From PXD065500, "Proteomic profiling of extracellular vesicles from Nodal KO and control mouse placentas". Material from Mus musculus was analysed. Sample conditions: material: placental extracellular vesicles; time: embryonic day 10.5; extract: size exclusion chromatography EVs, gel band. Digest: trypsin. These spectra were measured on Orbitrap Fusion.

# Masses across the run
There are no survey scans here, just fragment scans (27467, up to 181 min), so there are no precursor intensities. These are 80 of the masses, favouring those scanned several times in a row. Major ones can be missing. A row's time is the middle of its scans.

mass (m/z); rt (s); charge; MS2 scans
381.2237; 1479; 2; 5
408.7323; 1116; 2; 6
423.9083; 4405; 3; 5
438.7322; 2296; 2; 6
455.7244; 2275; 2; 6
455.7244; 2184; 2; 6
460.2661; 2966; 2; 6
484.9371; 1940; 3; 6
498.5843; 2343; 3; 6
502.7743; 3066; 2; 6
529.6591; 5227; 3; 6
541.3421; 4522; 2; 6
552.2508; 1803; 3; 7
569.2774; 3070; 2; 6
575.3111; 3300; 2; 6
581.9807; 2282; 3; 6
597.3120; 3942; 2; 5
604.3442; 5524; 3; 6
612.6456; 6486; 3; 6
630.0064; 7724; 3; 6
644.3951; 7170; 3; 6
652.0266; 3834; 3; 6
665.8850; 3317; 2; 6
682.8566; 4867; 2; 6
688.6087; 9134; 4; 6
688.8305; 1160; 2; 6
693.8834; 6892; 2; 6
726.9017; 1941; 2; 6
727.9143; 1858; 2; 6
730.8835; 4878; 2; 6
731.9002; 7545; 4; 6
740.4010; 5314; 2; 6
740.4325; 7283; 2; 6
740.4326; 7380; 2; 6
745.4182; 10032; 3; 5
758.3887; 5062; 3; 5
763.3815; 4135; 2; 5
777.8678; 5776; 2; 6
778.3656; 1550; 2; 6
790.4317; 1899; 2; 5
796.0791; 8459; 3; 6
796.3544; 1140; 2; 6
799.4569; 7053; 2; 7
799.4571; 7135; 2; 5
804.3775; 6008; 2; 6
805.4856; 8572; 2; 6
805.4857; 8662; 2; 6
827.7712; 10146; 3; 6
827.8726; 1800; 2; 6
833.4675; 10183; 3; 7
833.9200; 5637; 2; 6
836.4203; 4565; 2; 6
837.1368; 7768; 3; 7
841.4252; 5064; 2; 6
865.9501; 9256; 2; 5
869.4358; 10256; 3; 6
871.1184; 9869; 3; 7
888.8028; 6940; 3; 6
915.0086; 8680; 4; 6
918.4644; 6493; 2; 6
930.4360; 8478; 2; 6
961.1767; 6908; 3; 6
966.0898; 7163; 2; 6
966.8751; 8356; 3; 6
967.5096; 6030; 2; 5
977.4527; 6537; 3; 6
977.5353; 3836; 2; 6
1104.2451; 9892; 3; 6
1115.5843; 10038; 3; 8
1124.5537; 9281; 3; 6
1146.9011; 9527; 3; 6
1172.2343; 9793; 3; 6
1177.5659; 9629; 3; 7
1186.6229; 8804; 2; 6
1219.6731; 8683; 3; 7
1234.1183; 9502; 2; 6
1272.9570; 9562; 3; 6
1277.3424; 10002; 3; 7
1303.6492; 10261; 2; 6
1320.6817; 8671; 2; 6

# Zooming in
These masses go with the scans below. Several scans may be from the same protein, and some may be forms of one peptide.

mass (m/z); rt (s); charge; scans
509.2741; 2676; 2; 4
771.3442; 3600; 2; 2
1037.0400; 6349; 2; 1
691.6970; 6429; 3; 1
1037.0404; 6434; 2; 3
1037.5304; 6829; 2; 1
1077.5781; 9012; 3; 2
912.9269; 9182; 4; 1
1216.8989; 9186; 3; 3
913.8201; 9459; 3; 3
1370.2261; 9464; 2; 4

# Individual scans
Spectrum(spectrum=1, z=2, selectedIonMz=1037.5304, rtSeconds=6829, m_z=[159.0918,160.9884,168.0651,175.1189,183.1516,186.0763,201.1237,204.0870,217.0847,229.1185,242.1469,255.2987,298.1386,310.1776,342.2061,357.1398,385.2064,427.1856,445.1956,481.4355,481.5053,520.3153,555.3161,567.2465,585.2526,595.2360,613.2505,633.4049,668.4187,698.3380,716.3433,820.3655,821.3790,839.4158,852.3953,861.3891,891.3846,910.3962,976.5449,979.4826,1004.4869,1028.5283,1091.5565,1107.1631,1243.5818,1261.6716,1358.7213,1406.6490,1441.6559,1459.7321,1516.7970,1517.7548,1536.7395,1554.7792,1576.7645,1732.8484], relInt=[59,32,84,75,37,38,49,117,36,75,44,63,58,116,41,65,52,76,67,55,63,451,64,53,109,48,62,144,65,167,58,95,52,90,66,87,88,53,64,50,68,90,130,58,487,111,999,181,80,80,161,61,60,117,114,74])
ID: IN[+0.9840]LSEGTPGIDDDILPIYK
Conf.: near certain
What each peak is:
1358.7213 y12
520.3153 y4
698.3380 b7-H2O
1516.7970 y14
633.4049 y5
1091.5565 y9
1554.7792 b15
310.1776 y2
1261.6716 y11
1028.5283 p-H2O++
1441.6559 b14
1459.7321 y13
229.1185 b2
1732.8484 y16
445.1956 internal N[+0.9840]LSE
852.3953 b9-H2O
976.5449 y8
613.2505 internal PGIDDD
1536.7395 b15-H2O
716.3433 b7
201.1237 a2
342.2061 b3
217.0847 internal SE

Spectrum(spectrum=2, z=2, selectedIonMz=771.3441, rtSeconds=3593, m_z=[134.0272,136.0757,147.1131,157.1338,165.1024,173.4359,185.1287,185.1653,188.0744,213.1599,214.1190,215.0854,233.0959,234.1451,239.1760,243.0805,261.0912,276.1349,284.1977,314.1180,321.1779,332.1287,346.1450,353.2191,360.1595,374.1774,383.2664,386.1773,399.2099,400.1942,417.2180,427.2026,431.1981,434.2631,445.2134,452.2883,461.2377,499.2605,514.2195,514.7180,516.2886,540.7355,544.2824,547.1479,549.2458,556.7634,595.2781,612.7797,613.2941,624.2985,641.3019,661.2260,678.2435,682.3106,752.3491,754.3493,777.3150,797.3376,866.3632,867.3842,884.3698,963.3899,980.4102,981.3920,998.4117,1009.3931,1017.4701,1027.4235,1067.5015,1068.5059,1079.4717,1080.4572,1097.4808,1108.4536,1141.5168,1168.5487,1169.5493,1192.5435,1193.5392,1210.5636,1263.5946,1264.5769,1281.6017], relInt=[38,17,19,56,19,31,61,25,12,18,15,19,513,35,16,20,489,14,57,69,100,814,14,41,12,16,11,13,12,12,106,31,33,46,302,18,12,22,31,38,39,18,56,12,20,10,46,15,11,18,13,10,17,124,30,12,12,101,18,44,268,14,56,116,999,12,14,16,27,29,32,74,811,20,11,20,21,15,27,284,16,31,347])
ID: C[+58.0055]VALVNSDSC[+58.0055]LSSK
Conf.: very likely
What each peak is:
998.4117 y9
332.1287 b3
1097.4808 y10
233.0959 a2
261.0912 b2
1281.6017 y12
445.2134 b4
1210.5636 y11
884.3698 y8
682.3106 y6
981.3920 y9-NH3
417.2180 a4
797.3376 y7
321.1779 y3
1080.4572 y10-NH3
314.1180 b3-H2O
185.1287 internal AL
284.1977 internal VAL
980.4102 y9-H2O
544.2824 b5
157.1338 internal AL-CO
434.2631 y4
595.2781 y5
516.2886 a5
134.0272 a1
234.1451 y2
1079.4717 y10-H2O
1264.5769 y12-NH3
427.2026 b4-H2O
1193.5392 y11-NH3
185.1653 internal LV-CO
549.2458 y10++
243.0805 b2-H2O
147.1131 y1
866.3632 y8-H2O
540.7355 y10-NH3++
213.1599 internal LV
1263.5946 y12-H2O
214.1190 internal VN
641.3019 y12++
383.2664 internal VALV

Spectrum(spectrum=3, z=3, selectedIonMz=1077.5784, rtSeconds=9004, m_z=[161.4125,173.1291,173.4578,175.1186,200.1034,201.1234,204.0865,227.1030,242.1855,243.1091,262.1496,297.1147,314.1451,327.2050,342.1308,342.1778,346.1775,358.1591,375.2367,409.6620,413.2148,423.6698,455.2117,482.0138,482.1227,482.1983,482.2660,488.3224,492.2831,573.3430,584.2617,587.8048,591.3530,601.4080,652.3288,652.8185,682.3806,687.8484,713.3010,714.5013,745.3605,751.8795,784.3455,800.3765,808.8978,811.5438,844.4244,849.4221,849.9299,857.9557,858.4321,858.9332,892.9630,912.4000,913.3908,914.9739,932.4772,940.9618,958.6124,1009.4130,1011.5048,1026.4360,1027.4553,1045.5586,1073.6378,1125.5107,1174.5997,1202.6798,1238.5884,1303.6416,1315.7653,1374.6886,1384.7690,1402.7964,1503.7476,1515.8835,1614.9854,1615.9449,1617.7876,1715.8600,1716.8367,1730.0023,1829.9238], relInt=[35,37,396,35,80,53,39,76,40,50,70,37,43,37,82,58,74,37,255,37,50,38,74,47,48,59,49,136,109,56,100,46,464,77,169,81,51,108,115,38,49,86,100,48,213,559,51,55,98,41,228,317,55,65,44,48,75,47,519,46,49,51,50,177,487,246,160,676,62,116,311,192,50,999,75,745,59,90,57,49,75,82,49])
ID: YSIKVPEDIEEAQNVISLEDFPILILSR
Conf.: near certain
What each peak is:
1402.7964 y12
1515.8835 y13
1202.6798 y10
811.5438 y7
958.6124 y8
1073.6378 y9
591.3530 b5
858.9332 b15++ M+1
1315.7653 y11
375.2367 y3
858.4321 b15++
808.8978 b14++
1374.6886 b12
1045.5586 b9
652.3288 b11++
1174.5997 b10
488.3224 y4
1303.6416 b11
713.3010 internal PEDIEE
492.2831 b4
687.8484 b12++
584.2617 internal PEDIE
849.9299 b15-NH3++
751.8795 b13++
342.1308 internal PED
200.1034 internal AQ
601.4080 y5
227.1030 internal PE
932.4772 b8
1716.8367 b15 M+1
455.2117 internal PEDI
346.1775 b3-H2O
262.1496 y2
342.1778 internal QNV
573.3430 b5-H2O
849.4221 b15-H2O++
201.1234 internal SI
1384.7690 y12-H2O
413.2148 internal AQNV
243.1091 internal QN
1715.8600 b15
800.3765 b14-NH3++
914.9739 b16++
587.8048 b10++
314.1451 internal AQN
242.1855 internal IK
714.5013 y6
327.2050 internal NVI
358.1591 internal EDI
173.1291 internal SI-CO
175.1186 y1

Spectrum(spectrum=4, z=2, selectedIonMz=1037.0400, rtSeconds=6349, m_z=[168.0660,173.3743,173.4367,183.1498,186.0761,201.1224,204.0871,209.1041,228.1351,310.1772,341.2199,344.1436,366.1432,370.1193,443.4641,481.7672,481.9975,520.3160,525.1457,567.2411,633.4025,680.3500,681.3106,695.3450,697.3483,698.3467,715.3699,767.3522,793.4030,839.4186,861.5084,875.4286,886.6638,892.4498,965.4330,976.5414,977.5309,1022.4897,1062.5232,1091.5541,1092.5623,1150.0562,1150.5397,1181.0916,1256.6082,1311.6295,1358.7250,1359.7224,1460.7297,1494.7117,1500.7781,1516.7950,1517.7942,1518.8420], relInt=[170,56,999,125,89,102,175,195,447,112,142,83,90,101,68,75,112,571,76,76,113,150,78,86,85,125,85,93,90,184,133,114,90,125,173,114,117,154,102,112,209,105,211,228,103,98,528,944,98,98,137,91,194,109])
Relative to scan 1, this peptide measures about 0.98 Da lighter. Recurring here: scan 1's y2, y4, y5, y8, y9, y12 and y14. Moved by the same mass: scan 1's b2 to 228.1351, b3 to 341.2199, b7 to 715.3699.
ID: INLSEGTPGIDDDILPIYK
Conf.: near certain
What each peak is:
520.3160 y4
1358.7250 y12
228.1351 b2
341.2199 b3
861.5084 y7
698.3467 b7-NH3
977.5309 y8 M+1
976.5414 y8
633.4025 y5
1091.5541 y9
310.1772 y2
1516.7950 y14
697.3483 b7-H2O
715.3699 b7
344.1436 internal IDD

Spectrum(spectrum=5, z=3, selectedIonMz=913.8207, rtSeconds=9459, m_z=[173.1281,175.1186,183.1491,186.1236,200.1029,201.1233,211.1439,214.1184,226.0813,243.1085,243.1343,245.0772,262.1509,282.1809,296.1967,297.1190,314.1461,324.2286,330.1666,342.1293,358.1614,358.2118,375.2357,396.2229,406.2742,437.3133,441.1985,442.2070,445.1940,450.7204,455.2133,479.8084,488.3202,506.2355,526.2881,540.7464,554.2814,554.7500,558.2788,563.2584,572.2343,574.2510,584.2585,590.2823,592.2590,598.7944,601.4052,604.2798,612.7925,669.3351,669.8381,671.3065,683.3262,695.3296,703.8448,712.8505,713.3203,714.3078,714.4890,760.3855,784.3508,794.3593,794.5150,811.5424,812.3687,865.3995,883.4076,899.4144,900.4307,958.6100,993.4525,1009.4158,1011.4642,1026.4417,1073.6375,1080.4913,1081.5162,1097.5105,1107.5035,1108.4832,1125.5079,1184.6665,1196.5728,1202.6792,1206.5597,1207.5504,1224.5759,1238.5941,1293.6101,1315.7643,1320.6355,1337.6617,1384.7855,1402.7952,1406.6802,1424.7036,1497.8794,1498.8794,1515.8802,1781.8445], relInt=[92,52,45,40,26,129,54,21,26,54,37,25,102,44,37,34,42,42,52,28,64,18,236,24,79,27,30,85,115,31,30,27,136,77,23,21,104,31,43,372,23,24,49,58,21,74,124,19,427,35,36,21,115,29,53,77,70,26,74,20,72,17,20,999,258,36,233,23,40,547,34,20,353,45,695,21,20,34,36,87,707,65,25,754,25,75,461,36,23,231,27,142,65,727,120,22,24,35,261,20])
Compared with scan 3, the neutral mass is about 491.27 Da lighter. Recurring here: scan 3's y6, y7, y8, y9, y10, y11, y12 and y13. Shifted by that mass: that scan's b8 to 441.1985 (b4 here), b9 to 554.2814 (b5 here), b10 to 683.3262 (b6 here), b11 to 812.3687 (b7 here), b12 to 883.4076 (b8 here).
ID: VPEDIEEAQNVISLEDFPILILSR
Conf.: very likely
Next best: PVEDIEEAQNVISLEDFPILILSR - long shot
Two adjacent residues could be the other way round.
What each peak is (first sequence):
811.5424 y7
1202.6792 y10
1402.7952 y12
1125.5079 b10
1073.6375 y9
958.6100 y8
1224.5759 b11
1011.4642 b9
1515.8802 y13
812.3687 b7
375.2357 y3
883.4076 b8
1315.7643 y11
1337.6617 b12
488.3202 y4
201.1233 internal IS
601.4052 y5
1406.6802 b13-H2O
445.1940 internal SLED
683.3262 b6
554.2814 b5
262.1509 y2
173.1281 internal IS-CO
1108.4832 b10-NH3
406.2742 y7++
1207.5504 b11-NH3
714.4890 y6
1184.6665 y10-H2O
1384.7855 y12-H2O
358.1614 internal EDI
211.1439 internal PI
243.1085 internal QN
330.1666 internal SLE
175.1186 y1
584.2585 internal PEDIE
183.1491 internal PI-CO
314.1461 internal AQN
324.2286 internal PIL
186.1236 internal NV-CO
243.1343 internal IE
865.3995 b8-H2O
1107.5035 b10-H2O
1498.8794 y13-H2O M+1
993.4525 b9-H2O
1097.5105 a10
455.2133 internal PEDI
441.1985 b4
342.1293 internal PED
1320.6355 b12-NH3
479.8084 y8++
437.3133 internal PILI
200.1029 internal AQ
1206.5597 b11-H2O
1196.5728 a11
245.0772 internal ED
1497.8794 y13-H2O
526.2881 a5
1424.7036 b13
214.1184 internal NV
794.5150 y7-NH3
1781.8445 b16
358.2118 y3-NH3
794.3593 b7-H2O

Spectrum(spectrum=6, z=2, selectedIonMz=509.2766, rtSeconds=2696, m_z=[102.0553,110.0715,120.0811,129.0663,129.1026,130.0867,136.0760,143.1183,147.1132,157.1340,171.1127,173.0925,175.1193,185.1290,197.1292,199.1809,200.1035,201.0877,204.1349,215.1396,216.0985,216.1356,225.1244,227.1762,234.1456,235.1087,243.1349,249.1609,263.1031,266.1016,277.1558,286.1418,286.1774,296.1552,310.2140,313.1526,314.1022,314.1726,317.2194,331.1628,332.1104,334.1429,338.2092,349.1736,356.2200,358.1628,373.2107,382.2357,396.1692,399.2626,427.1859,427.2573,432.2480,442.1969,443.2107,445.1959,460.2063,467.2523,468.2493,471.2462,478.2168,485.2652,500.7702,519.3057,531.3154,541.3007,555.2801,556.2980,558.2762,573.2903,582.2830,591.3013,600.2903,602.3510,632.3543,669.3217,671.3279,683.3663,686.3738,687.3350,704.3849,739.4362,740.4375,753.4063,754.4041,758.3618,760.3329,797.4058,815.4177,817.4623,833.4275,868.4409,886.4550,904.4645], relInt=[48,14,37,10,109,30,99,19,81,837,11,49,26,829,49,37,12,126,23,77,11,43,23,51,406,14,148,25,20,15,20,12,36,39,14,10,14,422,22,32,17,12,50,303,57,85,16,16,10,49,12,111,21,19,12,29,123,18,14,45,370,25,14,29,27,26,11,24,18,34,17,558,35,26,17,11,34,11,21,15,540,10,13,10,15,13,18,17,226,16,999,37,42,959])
ID: IAELLEDSK
Conf.: near certain
What each peak is:
833.4275 y7
904.4645 y8
157.1340 a2
185.1290 b2
591.3013 y5
704.3849 y6
314.1726 b3
234.1456 y2
478.2168 y4
349.1736 y3
815.4177 y7-H2O
243.1349 internal EL
201.0877 internal AE
460.2063 y4-H2O
427.2573 b4
129.1026 y1-H2O
358.1628 internal LED
147.1132 y1
215.1396 internal EL-CO
356.2200 internal ELL
227.1762 internal LL
338.2092 internal ELL-H2O
399.2626 a4
173.0925 internal AE-CO
102.0553 imm E
471.2462 internal LLED
216.1356 y2-H2O
886.4550 y8-H2O
296.1552 y5++
199.1809 internal LL-CO
286.1774 a3
573.2903 y5-H2O
331.1628 y3-H2O
130.0867 y1-NH3
445.1959 internal LEDS
485.2652 internal ELLE
225.1244 internal EL-H2O
686.3738 y6-H2O
332.1104 internal EDS
314.1022 internal EDS-H2O
500.7702 p-NH3++

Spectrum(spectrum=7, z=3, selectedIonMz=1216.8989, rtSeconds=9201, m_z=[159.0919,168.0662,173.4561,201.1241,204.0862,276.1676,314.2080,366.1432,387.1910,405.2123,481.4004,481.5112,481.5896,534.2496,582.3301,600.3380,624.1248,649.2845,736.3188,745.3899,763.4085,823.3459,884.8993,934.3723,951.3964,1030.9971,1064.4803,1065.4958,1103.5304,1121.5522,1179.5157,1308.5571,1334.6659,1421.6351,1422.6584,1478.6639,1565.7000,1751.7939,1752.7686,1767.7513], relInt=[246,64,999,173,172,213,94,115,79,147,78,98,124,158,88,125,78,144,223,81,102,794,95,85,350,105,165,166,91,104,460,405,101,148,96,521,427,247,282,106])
ID: SILSQAYGATENVADYTLWSGLEDLQSSDEETR
Conf.: near certain
What each peak is:
823.3459 y7
1478.6639 y13
1179.5157 y10
1565.7000 y14
1308.5571 y11
951.3964 y8
1752.7686 y15 M+1
1751.7939 y15
159.0919 imm W
736.3188 y6
276.1676 y2
201.1241 b2
1065.4958 y9 M+1
1064.4803 y9
534.2496 y4
1421.6351 y12
405.2123 y3
649.2845 y5
600.3380 b6
1121.5522 b11
763.4085 b7
1334.6659 b13
1422.6584 y12 M+1
314.2080 b3
1103.5304 b11-H2O
582.3301 b6-H2O
934.3723 y8-NH3
745.3899 b7-H2O
387.1910 internal SGLE

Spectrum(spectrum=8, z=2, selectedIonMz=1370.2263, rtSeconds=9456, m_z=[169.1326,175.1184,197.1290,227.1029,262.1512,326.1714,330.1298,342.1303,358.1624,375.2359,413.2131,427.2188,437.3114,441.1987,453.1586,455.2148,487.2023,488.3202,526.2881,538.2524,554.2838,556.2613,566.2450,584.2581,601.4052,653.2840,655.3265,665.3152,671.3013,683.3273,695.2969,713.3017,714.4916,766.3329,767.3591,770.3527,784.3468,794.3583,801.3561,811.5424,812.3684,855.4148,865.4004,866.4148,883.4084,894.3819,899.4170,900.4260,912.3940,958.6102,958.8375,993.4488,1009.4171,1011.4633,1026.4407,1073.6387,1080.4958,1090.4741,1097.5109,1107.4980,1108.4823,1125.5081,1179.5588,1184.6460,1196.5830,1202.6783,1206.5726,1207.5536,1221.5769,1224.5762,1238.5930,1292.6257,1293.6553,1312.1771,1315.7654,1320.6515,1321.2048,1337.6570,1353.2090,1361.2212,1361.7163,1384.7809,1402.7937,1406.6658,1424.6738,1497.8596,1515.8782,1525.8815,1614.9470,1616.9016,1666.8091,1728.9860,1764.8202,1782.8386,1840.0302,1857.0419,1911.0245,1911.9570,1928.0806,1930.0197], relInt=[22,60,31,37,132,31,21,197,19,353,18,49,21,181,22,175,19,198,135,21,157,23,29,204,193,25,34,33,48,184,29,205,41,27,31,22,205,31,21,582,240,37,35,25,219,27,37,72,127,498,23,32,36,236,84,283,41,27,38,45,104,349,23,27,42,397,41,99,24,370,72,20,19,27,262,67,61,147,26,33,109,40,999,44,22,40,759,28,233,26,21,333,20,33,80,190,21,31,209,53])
The same neutral mass as scan 5, at another charge and at about the same time. Shared peaks include that scan's y6, y7, y8, y9, y10, y11, y12 and y13.
ID: VPEDIEEAQNVISLEDFPILILSR
Conf.: near certain
What each peak is:
1402.7937 y12
1515.8782 y13
811.5424 y7
958.6102 y8
1202.6783 y10
1224.5762 b11
375.2359 y3
1125.5081 b10
1728.9860 y15
1073.6387 y9
1315.7654 y11
812.3684 b7
1011.4633 b9
1614.9470 y14
883.4084 b8
1928.0806 y17
713.3017 internal PEDIEE
584.2581 internal PEDIE
488.3202 y4
342.1303 internal PED
601.4052 y5
1857.0419 y16
683.3273 b6
441.1987 b4
455.2148 internal PEDI
554.2838 b5
1337.6570 b12
526.2881 a5
262.1512 y2
1361.7163 p-NH3++
1108.4823 b10-NH3
1207.5536 b11-NH3
1840.0302 y16-NH3
175.1184 y1
1107.4980 b10-H2O
1196.5830 a11
1206.5726 b11-H2O
714.4916 y6
1497.8596 y13-H2O
1384.7809 y12-H2O
1097.5109 a10
227.1029 internal PE
855.4148 a8
865.4004 b8-H2O
655.3265 a6
1361.2212 p-H2O++
665.3152 b6-H2O
993.4488 b9-H2O
326.1714 b3
197.1290 b2
794.3583 b7-H2O
1312.1771 y23-NH3++
866.4148 b8-H2O M+1
169.1326 a2
1666.8091 b15
437.3114 internal PILI
330.1298 internal EEA
1764.8202 b16-NH3
487.2023 internal EDIE
358.1624 internal EDI
413.2131 internal AQNV

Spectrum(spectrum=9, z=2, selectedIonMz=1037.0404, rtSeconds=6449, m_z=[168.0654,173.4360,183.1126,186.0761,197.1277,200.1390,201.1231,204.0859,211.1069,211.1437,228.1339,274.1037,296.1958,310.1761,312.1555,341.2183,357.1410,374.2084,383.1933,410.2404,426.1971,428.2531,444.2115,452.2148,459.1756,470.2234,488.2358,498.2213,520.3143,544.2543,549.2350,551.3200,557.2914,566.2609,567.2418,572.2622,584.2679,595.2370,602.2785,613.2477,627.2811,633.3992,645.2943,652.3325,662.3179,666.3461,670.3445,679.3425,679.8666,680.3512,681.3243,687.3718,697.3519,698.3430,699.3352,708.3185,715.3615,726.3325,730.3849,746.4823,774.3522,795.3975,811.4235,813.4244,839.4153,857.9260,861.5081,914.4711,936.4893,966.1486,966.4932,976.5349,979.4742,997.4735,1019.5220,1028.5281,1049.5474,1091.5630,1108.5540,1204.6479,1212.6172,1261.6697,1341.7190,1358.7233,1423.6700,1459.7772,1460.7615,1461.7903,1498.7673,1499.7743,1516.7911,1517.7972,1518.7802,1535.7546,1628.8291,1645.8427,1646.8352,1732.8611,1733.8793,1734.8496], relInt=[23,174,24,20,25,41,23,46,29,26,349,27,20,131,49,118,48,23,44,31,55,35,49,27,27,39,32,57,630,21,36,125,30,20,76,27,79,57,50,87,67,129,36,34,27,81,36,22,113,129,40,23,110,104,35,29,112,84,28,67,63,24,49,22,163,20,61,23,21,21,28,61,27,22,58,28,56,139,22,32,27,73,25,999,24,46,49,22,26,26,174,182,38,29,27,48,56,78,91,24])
Same precursor as scan 4, but 2 min later. The peaks in common include scan 4's y2, y4, y5, y7, y8, y9, y12 and y14.
ID: INLSEGTPGIDDDILPIYK
Conf.: near certain
What each peak is:
1358.7233 y12
520.3143 y4
228.1339 b2
1517.7972 y14 M+1
1516.7911 y14
1091.5630 y9
310.1761 y2
633.3992 y5
341.2183 b3
679.8666 y12++
715.3615 b7
697.3519 b7-H2O
698.3430 b7-NH3
1733.8793 y16 M+1
613.2477 internal PGIDDD
1732.8611 y16
1261.6697 y11
746.4823 y6
861.5081 y7
976.5349 y8
498.2213 internal PGIDD
1646.8352 y15 M+1
444.2115 internal NLSE
1460.7615 y13 M+1
1645.8427 y15
1459.7772 y13
383.1933 internal PGID
200.1390 a2
1518.7802 y14 M+2
428.2531 b4
699.3352 b7-NH3 M+1
1204.6479 y10
410.2404 b4-H2O
557.2914 b5
211.1069 b2-NH3
1535.7546 b15-H2O
730.3849 y13++
1028.5281 p-NH3++
459.1756 internal IDDD
274.1037 internal SEG
211.1437 internal LP
1499.7743 y14-NH3
1498.7673 y14-H2O
1423.6700 b14-NH3
795.3975 b8-NH3
183.1126 internal LS-H2O
374.2084 internal PIY
201.1231 internal LS
687.3718 a7
914.4711 y17-H2O++
857.9260 y16-H2O++

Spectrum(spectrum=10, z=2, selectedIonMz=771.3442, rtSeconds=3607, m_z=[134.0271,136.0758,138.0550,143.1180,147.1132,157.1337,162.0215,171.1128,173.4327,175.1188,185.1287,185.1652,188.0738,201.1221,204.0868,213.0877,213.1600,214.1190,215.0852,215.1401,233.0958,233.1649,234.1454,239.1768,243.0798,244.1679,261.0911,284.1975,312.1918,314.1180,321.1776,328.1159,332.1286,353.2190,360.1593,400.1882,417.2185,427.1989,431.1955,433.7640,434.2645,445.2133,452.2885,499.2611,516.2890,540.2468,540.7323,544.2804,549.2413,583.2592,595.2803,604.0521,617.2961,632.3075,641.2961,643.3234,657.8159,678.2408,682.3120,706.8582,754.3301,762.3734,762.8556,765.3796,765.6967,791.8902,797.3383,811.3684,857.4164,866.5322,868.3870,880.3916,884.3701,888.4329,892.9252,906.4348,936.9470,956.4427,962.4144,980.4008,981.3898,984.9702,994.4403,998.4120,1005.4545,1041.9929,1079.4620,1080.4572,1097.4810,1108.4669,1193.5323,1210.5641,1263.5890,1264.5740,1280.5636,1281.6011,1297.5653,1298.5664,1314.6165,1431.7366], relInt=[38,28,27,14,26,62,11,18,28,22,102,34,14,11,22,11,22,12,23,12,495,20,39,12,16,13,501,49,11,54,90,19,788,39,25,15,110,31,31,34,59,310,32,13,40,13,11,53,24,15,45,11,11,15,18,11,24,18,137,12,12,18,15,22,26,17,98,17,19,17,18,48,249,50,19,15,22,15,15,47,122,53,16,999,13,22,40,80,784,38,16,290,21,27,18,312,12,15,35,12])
Same precursor as scan 2 and at about the same time. The peaks in common include that scan's y6, y7, y8, y9, y10, y10++, y11 and y12.
ID: C[+58.0055]VALVNSDSC[+58.0055]LSSK
Conf.: very likely
What each peak is:
998.4120 y9
332.1286 b3
1097.4810 y10
261.0911 b2
233.0958 a2
1281.6011 y12
445.2133 b4
1210.5641 y11
884.3701 y8
682.3120 y6
981.3898 y9-NH3
417.2185 a4
185.1287 internal AL
797.3383 y7
321.1776 y3
1080.4572 y10-NH3
157.1337 internal AL-CO
434.2645 y4
314.1180 b3-H2O
544.2804 b5
284.1975 internal VAL
980.4008 y9-H2O
595.2803 y5
516.2890 a5
1079.4620 y10-H2O
234.1454 y2
134.0271 a1
185.1652 internal LV-CO
427.1989 b4-H2O
1264.5740 y12-NH3
147.1132 y1
549.2413 y10++
213.1600 internal LV
1263.5890 y12-H2O
171.1128 internal VA
243.0798 b2-H2O
1193.5323 y11-NH3
143.1180 internal VA-CO
214.1190 internal VN
540.7323 y10-NH3++
201.1221 internal LS

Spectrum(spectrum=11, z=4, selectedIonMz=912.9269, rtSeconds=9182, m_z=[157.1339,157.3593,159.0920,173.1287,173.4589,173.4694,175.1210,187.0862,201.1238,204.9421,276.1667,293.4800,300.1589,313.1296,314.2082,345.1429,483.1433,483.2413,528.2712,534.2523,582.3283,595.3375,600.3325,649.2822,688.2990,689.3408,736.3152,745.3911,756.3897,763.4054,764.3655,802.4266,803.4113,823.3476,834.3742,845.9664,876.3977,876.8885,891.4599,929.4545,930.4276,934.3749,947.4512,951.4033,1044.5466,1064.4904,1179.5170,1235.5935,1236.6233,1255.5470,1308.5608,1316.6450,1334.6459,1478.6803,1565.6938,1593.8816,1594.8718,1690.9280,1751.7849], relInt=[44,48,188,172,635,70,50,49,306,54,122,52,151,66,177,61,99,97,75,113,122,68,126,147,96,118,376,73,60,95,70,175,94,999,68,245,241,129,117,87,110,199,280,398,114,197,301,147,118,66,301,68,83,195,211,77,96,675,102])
The same neutral mass as scan 7, at another charge and at about the same time. Recurring here: scan 7's y7, y8, y9, y10, y11, y13, y14 and y15.
ID: SILSQAYGATENVADYTLWSGLEDLQSSDEETR
Conf.: near certain
What each peak is:
823.3476 y7
951.4033 y8
736.3152 y6
201.1238 b2
1179.5170 y10
1308.5608 y11
876.3977 y15++
1565.6938 y14
934.3749 y8-NH3
1064.4904 y9
1478.6803 y13
159.0920 imm W
314.2082 b3
173.1287 a2
300.1589 internal GLE
1235.5935 b12
649.2822 y5
876.8885 y15++ M+1
600.3325 b6
582.3283 b6-H2O
276.1667 y2
891.4599 b9
534.2523 y4
1751.7849 y15
763.4054 b7
1334.6459 b13
745.3911 b7-H2O
1316.6450 b13-H2O
345.1429 internal TEN
175.1210 y1

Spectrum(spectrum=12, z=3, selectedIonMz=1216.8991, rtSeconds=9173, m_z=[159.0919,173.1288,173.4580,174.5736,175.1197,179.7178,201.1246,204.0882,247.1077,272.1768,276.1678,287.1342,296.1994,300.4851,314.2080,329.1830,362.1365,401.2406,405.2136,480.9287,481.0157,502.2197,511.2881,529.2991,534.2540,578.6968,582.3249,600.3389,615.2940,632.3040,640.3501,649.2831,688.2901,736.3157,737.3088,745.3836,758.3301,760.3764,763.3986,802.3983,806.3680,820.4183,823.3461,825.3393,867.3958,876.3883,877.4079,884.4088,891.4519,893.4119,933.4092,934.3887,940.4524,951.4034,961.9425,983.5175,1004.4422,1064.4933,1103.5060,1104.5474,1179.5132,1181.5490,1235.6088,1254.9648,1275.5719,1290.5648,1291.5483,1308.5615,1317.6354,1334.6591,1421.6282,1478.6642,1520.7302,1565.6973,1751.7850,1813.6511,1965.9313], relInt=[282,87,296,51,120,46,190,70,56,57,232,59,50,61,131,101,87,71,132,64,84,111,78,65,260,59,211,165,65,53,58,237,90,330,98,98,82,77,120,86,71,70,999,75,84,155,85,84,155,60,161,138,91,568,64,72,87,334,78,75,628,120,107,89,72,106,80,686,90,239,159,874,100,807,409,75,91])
The same precursor as scan 7 and at about the same time. Shared peaks include scan 7's y8, y9, y10, y11, y12, y13, y14 and y15.
ID: SILSQAYGATENVADYTLWSGLEDLQSSDEETR
Conf.: near certain
What each peak is:
823.3461 y7
1478.6642 y13
1565.6973 y14
1308.5615 y11
1179.5132 y10
951.4034 y8
1751.7850 y15
1064.4933 y9
736.3157 y6
159.0919 imm W
534.2540 y4
1334.6591 b13
649.2831 y5
276.1678 y2
582.3249 b6-H2O
201.1246 b2
600.3389 b6
933.4092 y8-H2O
1421.6282 y12
876.3883 y15++
891.4519 b9
934.3887 y8-NH3
405.2136 y3
314.2080 b3
763.3986 b7
175.1197 y1
1235.6088 b12
1290.5648 y11-H2O
329.1830 internal LSQ
1520.7302 b15
745.3836 b7-H2O
737.3088 y6 M+1
1965.9313 y17
1317.6354 b13-NH3
173.1288 a2
867.3958 y15-H2O++
1291.5483 y11-NH3
511.2881 b5-H2O
401.2406 b4
820.4183 b8
529.2991 b5
287.1342 internal SQA
296.1994 b3-H2O

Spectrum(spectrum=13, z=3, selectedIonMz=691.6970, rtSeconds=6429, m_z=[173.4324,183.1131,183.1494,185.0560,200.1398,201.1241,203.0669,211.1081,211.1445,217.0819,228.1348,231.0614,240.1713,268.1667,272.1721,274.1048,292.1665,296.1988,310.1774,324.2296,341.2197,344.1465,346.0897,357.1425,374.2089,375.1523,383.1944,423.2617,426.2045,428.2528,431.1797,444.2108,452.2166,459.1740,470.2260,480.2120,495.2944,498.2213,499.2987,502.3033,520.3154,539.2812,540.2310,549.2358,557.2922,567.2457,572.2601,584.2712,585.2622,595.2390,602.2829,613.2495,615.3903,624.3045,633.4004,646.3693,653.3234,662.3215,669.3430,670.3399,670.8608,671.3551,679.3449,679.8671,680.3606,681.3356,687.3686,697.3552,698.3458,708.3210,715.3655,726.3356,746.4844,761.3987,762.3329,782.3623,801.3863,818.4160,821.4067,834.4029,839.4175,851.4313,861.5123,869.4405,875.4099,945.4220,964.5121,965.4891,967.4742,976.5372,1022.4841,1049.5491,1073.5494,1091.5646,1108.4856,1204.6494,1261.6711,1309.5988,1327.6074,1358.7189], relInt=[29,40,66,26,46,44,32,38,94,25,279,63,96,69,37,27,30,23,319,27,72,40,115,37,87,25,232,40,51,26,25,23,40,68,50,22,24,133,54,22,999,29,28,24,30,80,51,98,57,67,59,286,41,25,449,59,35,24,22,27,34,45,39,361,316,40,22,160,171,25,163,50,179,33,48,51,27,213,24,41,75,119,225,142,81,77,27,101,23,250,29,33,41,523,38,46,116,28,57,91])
The same neutral mass as scan 9, in a different charge state and at about the same time. Shared peaks include scan 9's y6, y7, y8, y9, y10, y11, y12 and y12++.
ID: INLSEGTPGIDDDILPIYK
Conf.: near certain
What each peak is:
520.3154 y4
1091.5646 y9
633.4004 y5
679.8671 y12++
310.1774 y2
680.3606 y12++ M+1
613.2495 internal PGIDDD
228.1348 b2
976.5372 y8
383.1944 internal PGID
861.5123 y7
746.4844 y6
715.3655 b7
697.3552 b7-H2O
869.4405 b9
498.2213 internal PGIDD
851.4313 b9-H2O
1261.6711 y11
346.0897 internal DDD
965.4891 b10-NH3
211.1445 internal LP
1358.7189 y12
374.2089 internal PIY
341.2197 b3
268.1667 internal PGI
459.1740 internal IDDD
183.1494 internal LP-CO
231.0614 internal DD
1327.6074 b13
200.1398 a2
1204.6494 y10
671.3551 y12-NH3++
201.1241 internal LS
1073.5494 y9-H2O
344.1465 internal IDD
423.2617 y3
183.1131 internal LS-H2O
211.1081 b2-NH3
670.8608 y12-H2O++
203.0669 internal DD-CO
292.1665 y2-H2O
557.2922 b5
539.2812 b5-H2O
1309.5988 b13-H2O
964.5121 b10-H2O
324.2296 internal ILP
274.1048 internal SEG
428.2528 b4
217.0819 internal SE
375.1523 internal SEGT
444.2108 internal NLSE
502.3033 y4-H2O
687.3686 a7

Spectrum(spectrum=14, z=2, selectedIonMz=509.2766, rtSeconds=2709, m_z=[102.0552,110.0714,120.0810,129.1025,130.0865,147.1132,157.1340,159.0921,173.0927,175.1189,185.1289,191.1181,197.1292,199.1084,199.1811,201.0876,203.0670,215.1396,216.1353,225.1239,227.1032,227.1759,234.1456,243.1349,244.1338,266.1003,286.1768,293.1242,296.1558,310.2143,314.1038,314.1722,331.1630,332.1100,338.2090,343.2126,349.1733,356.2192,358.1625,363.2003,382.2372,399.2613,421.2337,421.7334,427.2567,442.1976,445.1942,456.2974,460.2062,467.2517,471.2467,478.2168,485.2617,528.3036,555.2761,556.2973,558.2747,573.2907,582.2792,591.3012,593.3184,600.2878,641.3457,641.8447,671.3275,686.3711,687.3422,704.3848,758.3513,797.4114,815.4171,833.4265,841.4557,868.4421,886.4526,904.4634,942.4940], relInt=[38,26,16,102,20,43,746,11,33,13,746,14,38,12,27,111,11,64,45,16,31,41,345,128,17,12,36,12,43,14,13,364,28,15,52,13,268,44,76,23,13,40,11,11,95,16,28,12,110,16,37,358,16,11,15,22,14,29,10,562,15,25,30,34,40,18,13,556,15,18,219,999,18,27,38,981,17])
Same precursor as scan 6 and at about the same time. The peaks in common include scan 6's y2, y3, y4, y5, y5++, y6, y7 and y8.
ID: IAELLEDSK
Conf.: near certain
What each peak is:
833.4265 y7
904.4634 y8
157.1340 a2
185.1289 b2
591.3012 y5
704.3848 y6
314.1722 b3
478.2168 y4
234.1456 y2
349.1733 y3
815.4171 y7-H2O
243.1349 internal EL
201.0876 internal AE
460.2062 y4-H2O
129.1025 y1-H2O
427.2567 b4
358.1625 internal LED
215.1396 internal EL-CO
338.2090 internal ELL-H2O
216.1353 y2-H2O
356.2192 internal ELL
147.1132 y1
296.1558 y5++
227.1759 internal LL
399.2613 a4
886.4526 y8-H2O
102.0552 imm E
471.2467 internal LLED
286.1768 a3
173.0927 internal AE-CO
573.2907 y5-H2O
331.1630 y3-H2O
445.1942 internal LEDS
199.1811 internal LL-CO
130.0865 y1-NH3
686.3711 y6-H2O
244.1338 internal EL M+1
485.2617 internal ELLE
225.1239 internal EL-H2O
332.1100 internal EDS
314.1038 internal EDS-H2O
203.0670 internal DS

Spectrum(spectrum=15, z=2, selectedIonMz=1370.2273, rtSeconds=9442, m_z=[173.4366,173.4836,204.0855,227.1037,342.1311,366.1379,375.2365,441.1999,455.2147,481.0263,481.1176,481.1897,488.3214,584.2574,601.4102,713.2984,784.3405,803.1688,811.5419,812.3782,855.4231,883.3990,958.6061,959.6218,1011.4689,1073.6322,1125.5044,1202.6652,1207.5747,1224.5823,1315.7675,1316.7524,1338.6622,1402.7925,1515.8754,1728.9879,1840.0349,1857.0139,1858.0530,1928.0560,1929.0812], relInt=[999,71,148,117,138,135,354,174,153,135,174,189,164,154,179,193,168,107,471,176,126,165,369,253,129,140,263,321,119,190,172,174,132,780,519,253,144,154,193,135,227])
The same neutral mass as scan 5, at another charge and at about the same time. Recurring here: that scan's y5, y7, y8, y9, y10, y11, y12 and y13.
ID: VPEDIEEAQNVISLEDFPILILSR
Conf.: near certain
What each peak is:
1402.7925 y12
1515.8754 y13
811.5419 y7
958.6061 y8
375.2365 y3
1202.6652 y10
1125.5044 b10
959.6218 y8 M+1
1728.9879 y15
1929.0812 y17 M+1
713.2984 internal PEDIEE
1224.5823 b11
601.4102 y5
812.3782 b7
441.1999 b4
1316.7524 y11 M+1
1315.7675 y11
883.3990 b8
488.3214 y4
584.2574 internal PEDIE
1857.0139 y16
455.2147 internal PEDI
1840.0349 y16-NH3
1073.6322 y9
342.1311 internal PED
1928.0560 y17
1011.4689 b9
1207.5747 b11-NH3
227.1037 internal PE

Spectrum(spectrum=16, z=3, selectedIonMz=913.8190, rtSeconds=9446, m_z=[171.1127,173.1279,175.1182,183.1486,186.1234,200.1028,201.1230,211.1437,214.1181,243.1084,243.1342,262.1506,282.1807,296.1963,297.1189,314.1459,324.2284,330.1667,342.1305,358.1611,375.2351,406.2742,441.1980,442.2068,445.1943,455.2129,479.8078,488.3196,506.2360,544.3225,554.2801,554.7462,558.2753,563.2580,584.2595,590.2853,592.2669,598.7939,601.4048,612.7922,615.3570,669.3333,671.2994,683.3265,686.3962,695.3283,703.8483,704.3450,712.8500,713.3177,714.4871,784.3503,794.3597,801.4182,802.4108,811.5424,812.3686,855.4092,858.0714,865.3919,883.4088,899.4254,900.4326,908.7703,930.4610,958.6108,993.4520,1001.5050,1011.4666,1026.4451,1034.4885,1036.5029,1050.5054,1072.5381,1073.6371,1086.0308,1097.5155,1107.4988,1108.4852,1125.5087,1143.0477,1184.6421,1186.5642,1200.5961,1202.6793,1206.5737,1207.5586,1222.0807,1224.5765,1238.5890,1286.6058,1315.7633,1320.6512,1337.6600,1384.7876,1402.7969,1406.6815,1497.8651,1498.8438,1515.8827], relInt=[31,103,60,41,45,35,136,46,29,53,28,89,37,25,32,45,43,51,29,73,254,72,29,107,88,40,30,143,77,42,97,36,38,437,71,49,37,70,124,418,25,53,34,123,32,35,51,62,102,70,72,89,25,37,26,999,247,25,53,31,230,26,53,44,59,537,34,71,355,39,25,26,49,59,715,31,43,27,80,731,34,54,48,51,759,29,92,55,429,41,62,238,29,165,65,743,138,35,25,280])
The same neutral mass as scan 8, in a different charge state and at about the same time. Recurring here: that scan's y6, y7, y8, y9, y10, y11, y12 and y13.
ID: VPEDIEEAQNVISLEDFPILILSR
Conf.: very likely
Next best: PVEDIEEAQNVISLEDFPILILSR - long shot
Two adjacent residues could be the other way round.
What each peak is (first sequence):
811.5424 y7
1202.6793 y10
1402.7969 y12
1125.5087 b10
1073.6371 y9
958.6108 y8
1224.5765 b11
1011.4666 b9
1515.8827 y13
375.2351 y3
812.3686 b7
1315.7633 y11
883.4088 b8
1337.6600 b12
488.3196 y4
1406.6815 b13-H2O
201.1230 internal IS
601.4048 y5
683.3265 b6
173.1279 internal IS-CO
554.2801 b5
1207.5586 b11-NH3
262.1506 y2
445.1943 internal SLED
1108.4852 b10-NH3
358.1611 internal EDI
406.2742 y7++
714.4871 y6
584.2595 internal PEDIE
1384.7876 y12-H2O
175.1182 y1
243.1084 internal QN
330.1667 internal SLE
211.1437 internal PI
314.1459 internal AQN
186.1234 internal NV-CO
1097.5155 a10
324.2284 internal PIL
183.1486 internal PI-CO
455.2129 internal PEDI
200.1028 internal AQ
1497.8651 y13-H2O
993.4520 b9-H2O
865.3919 b8-H2O
479.8078 y8++
441.1980 b4
214.1181 internal NV
342.1305 internal PED
1206.5737 b11-H2O
243.1342 internal IE
1107.4988 b10-H2O
1498.8438 y13-NH3
855.4092 a8
794.3597 b7-H2O

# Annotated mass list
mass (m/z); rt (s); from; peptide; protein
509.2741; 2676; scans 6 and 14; IAELLEDSK; Prl7a1
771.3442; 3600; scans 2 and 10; C[+58.0055]VALVNSDSC[+58.0055]LSSK; Prl7a1
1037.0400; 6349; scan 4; INLSEGTPGIDDDILPIYK; Prl7a1
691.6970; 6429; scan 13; INLSEGTPGIDDDILPIYK; Prl7a1
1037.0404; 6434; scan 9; INLSEGTPGIDDDILPIYK; Prl7a1
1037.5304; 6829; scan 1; IN[+0.9840]LSEGTPGIDDDILPIYK; Prl7a1
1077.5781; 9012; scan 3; YSIKVPEDIEEAQNVISLEDFPILILSR; Prl7a1
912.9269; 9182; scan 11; SILSQAYGATENVADYTLWSGLEDLQSSDEETR; Prl7a1
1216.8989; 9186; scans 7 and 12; SILSQAYGATENVADYTLWSGLEDLQSSDEETR; Prl7a1
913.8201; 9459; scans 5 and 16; VPEDIEEAQNVISLEDFPILILSR; Prl7a1
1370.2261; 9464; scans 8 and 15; VPEDIEEAQNVISLEDFPILILSR; Prl7a1

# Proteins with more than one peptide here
- Scans 1, 2, 3, 4, 5, 6, 7, 8, 9, 10, 11, 12, 13, 14, 15 and 16: 6 peptides of Prolactin-7A1 (Prl7a1, O54830). These scans cover residues 117-144, 156-174, 180-221 and 248-261 of its 266 residues.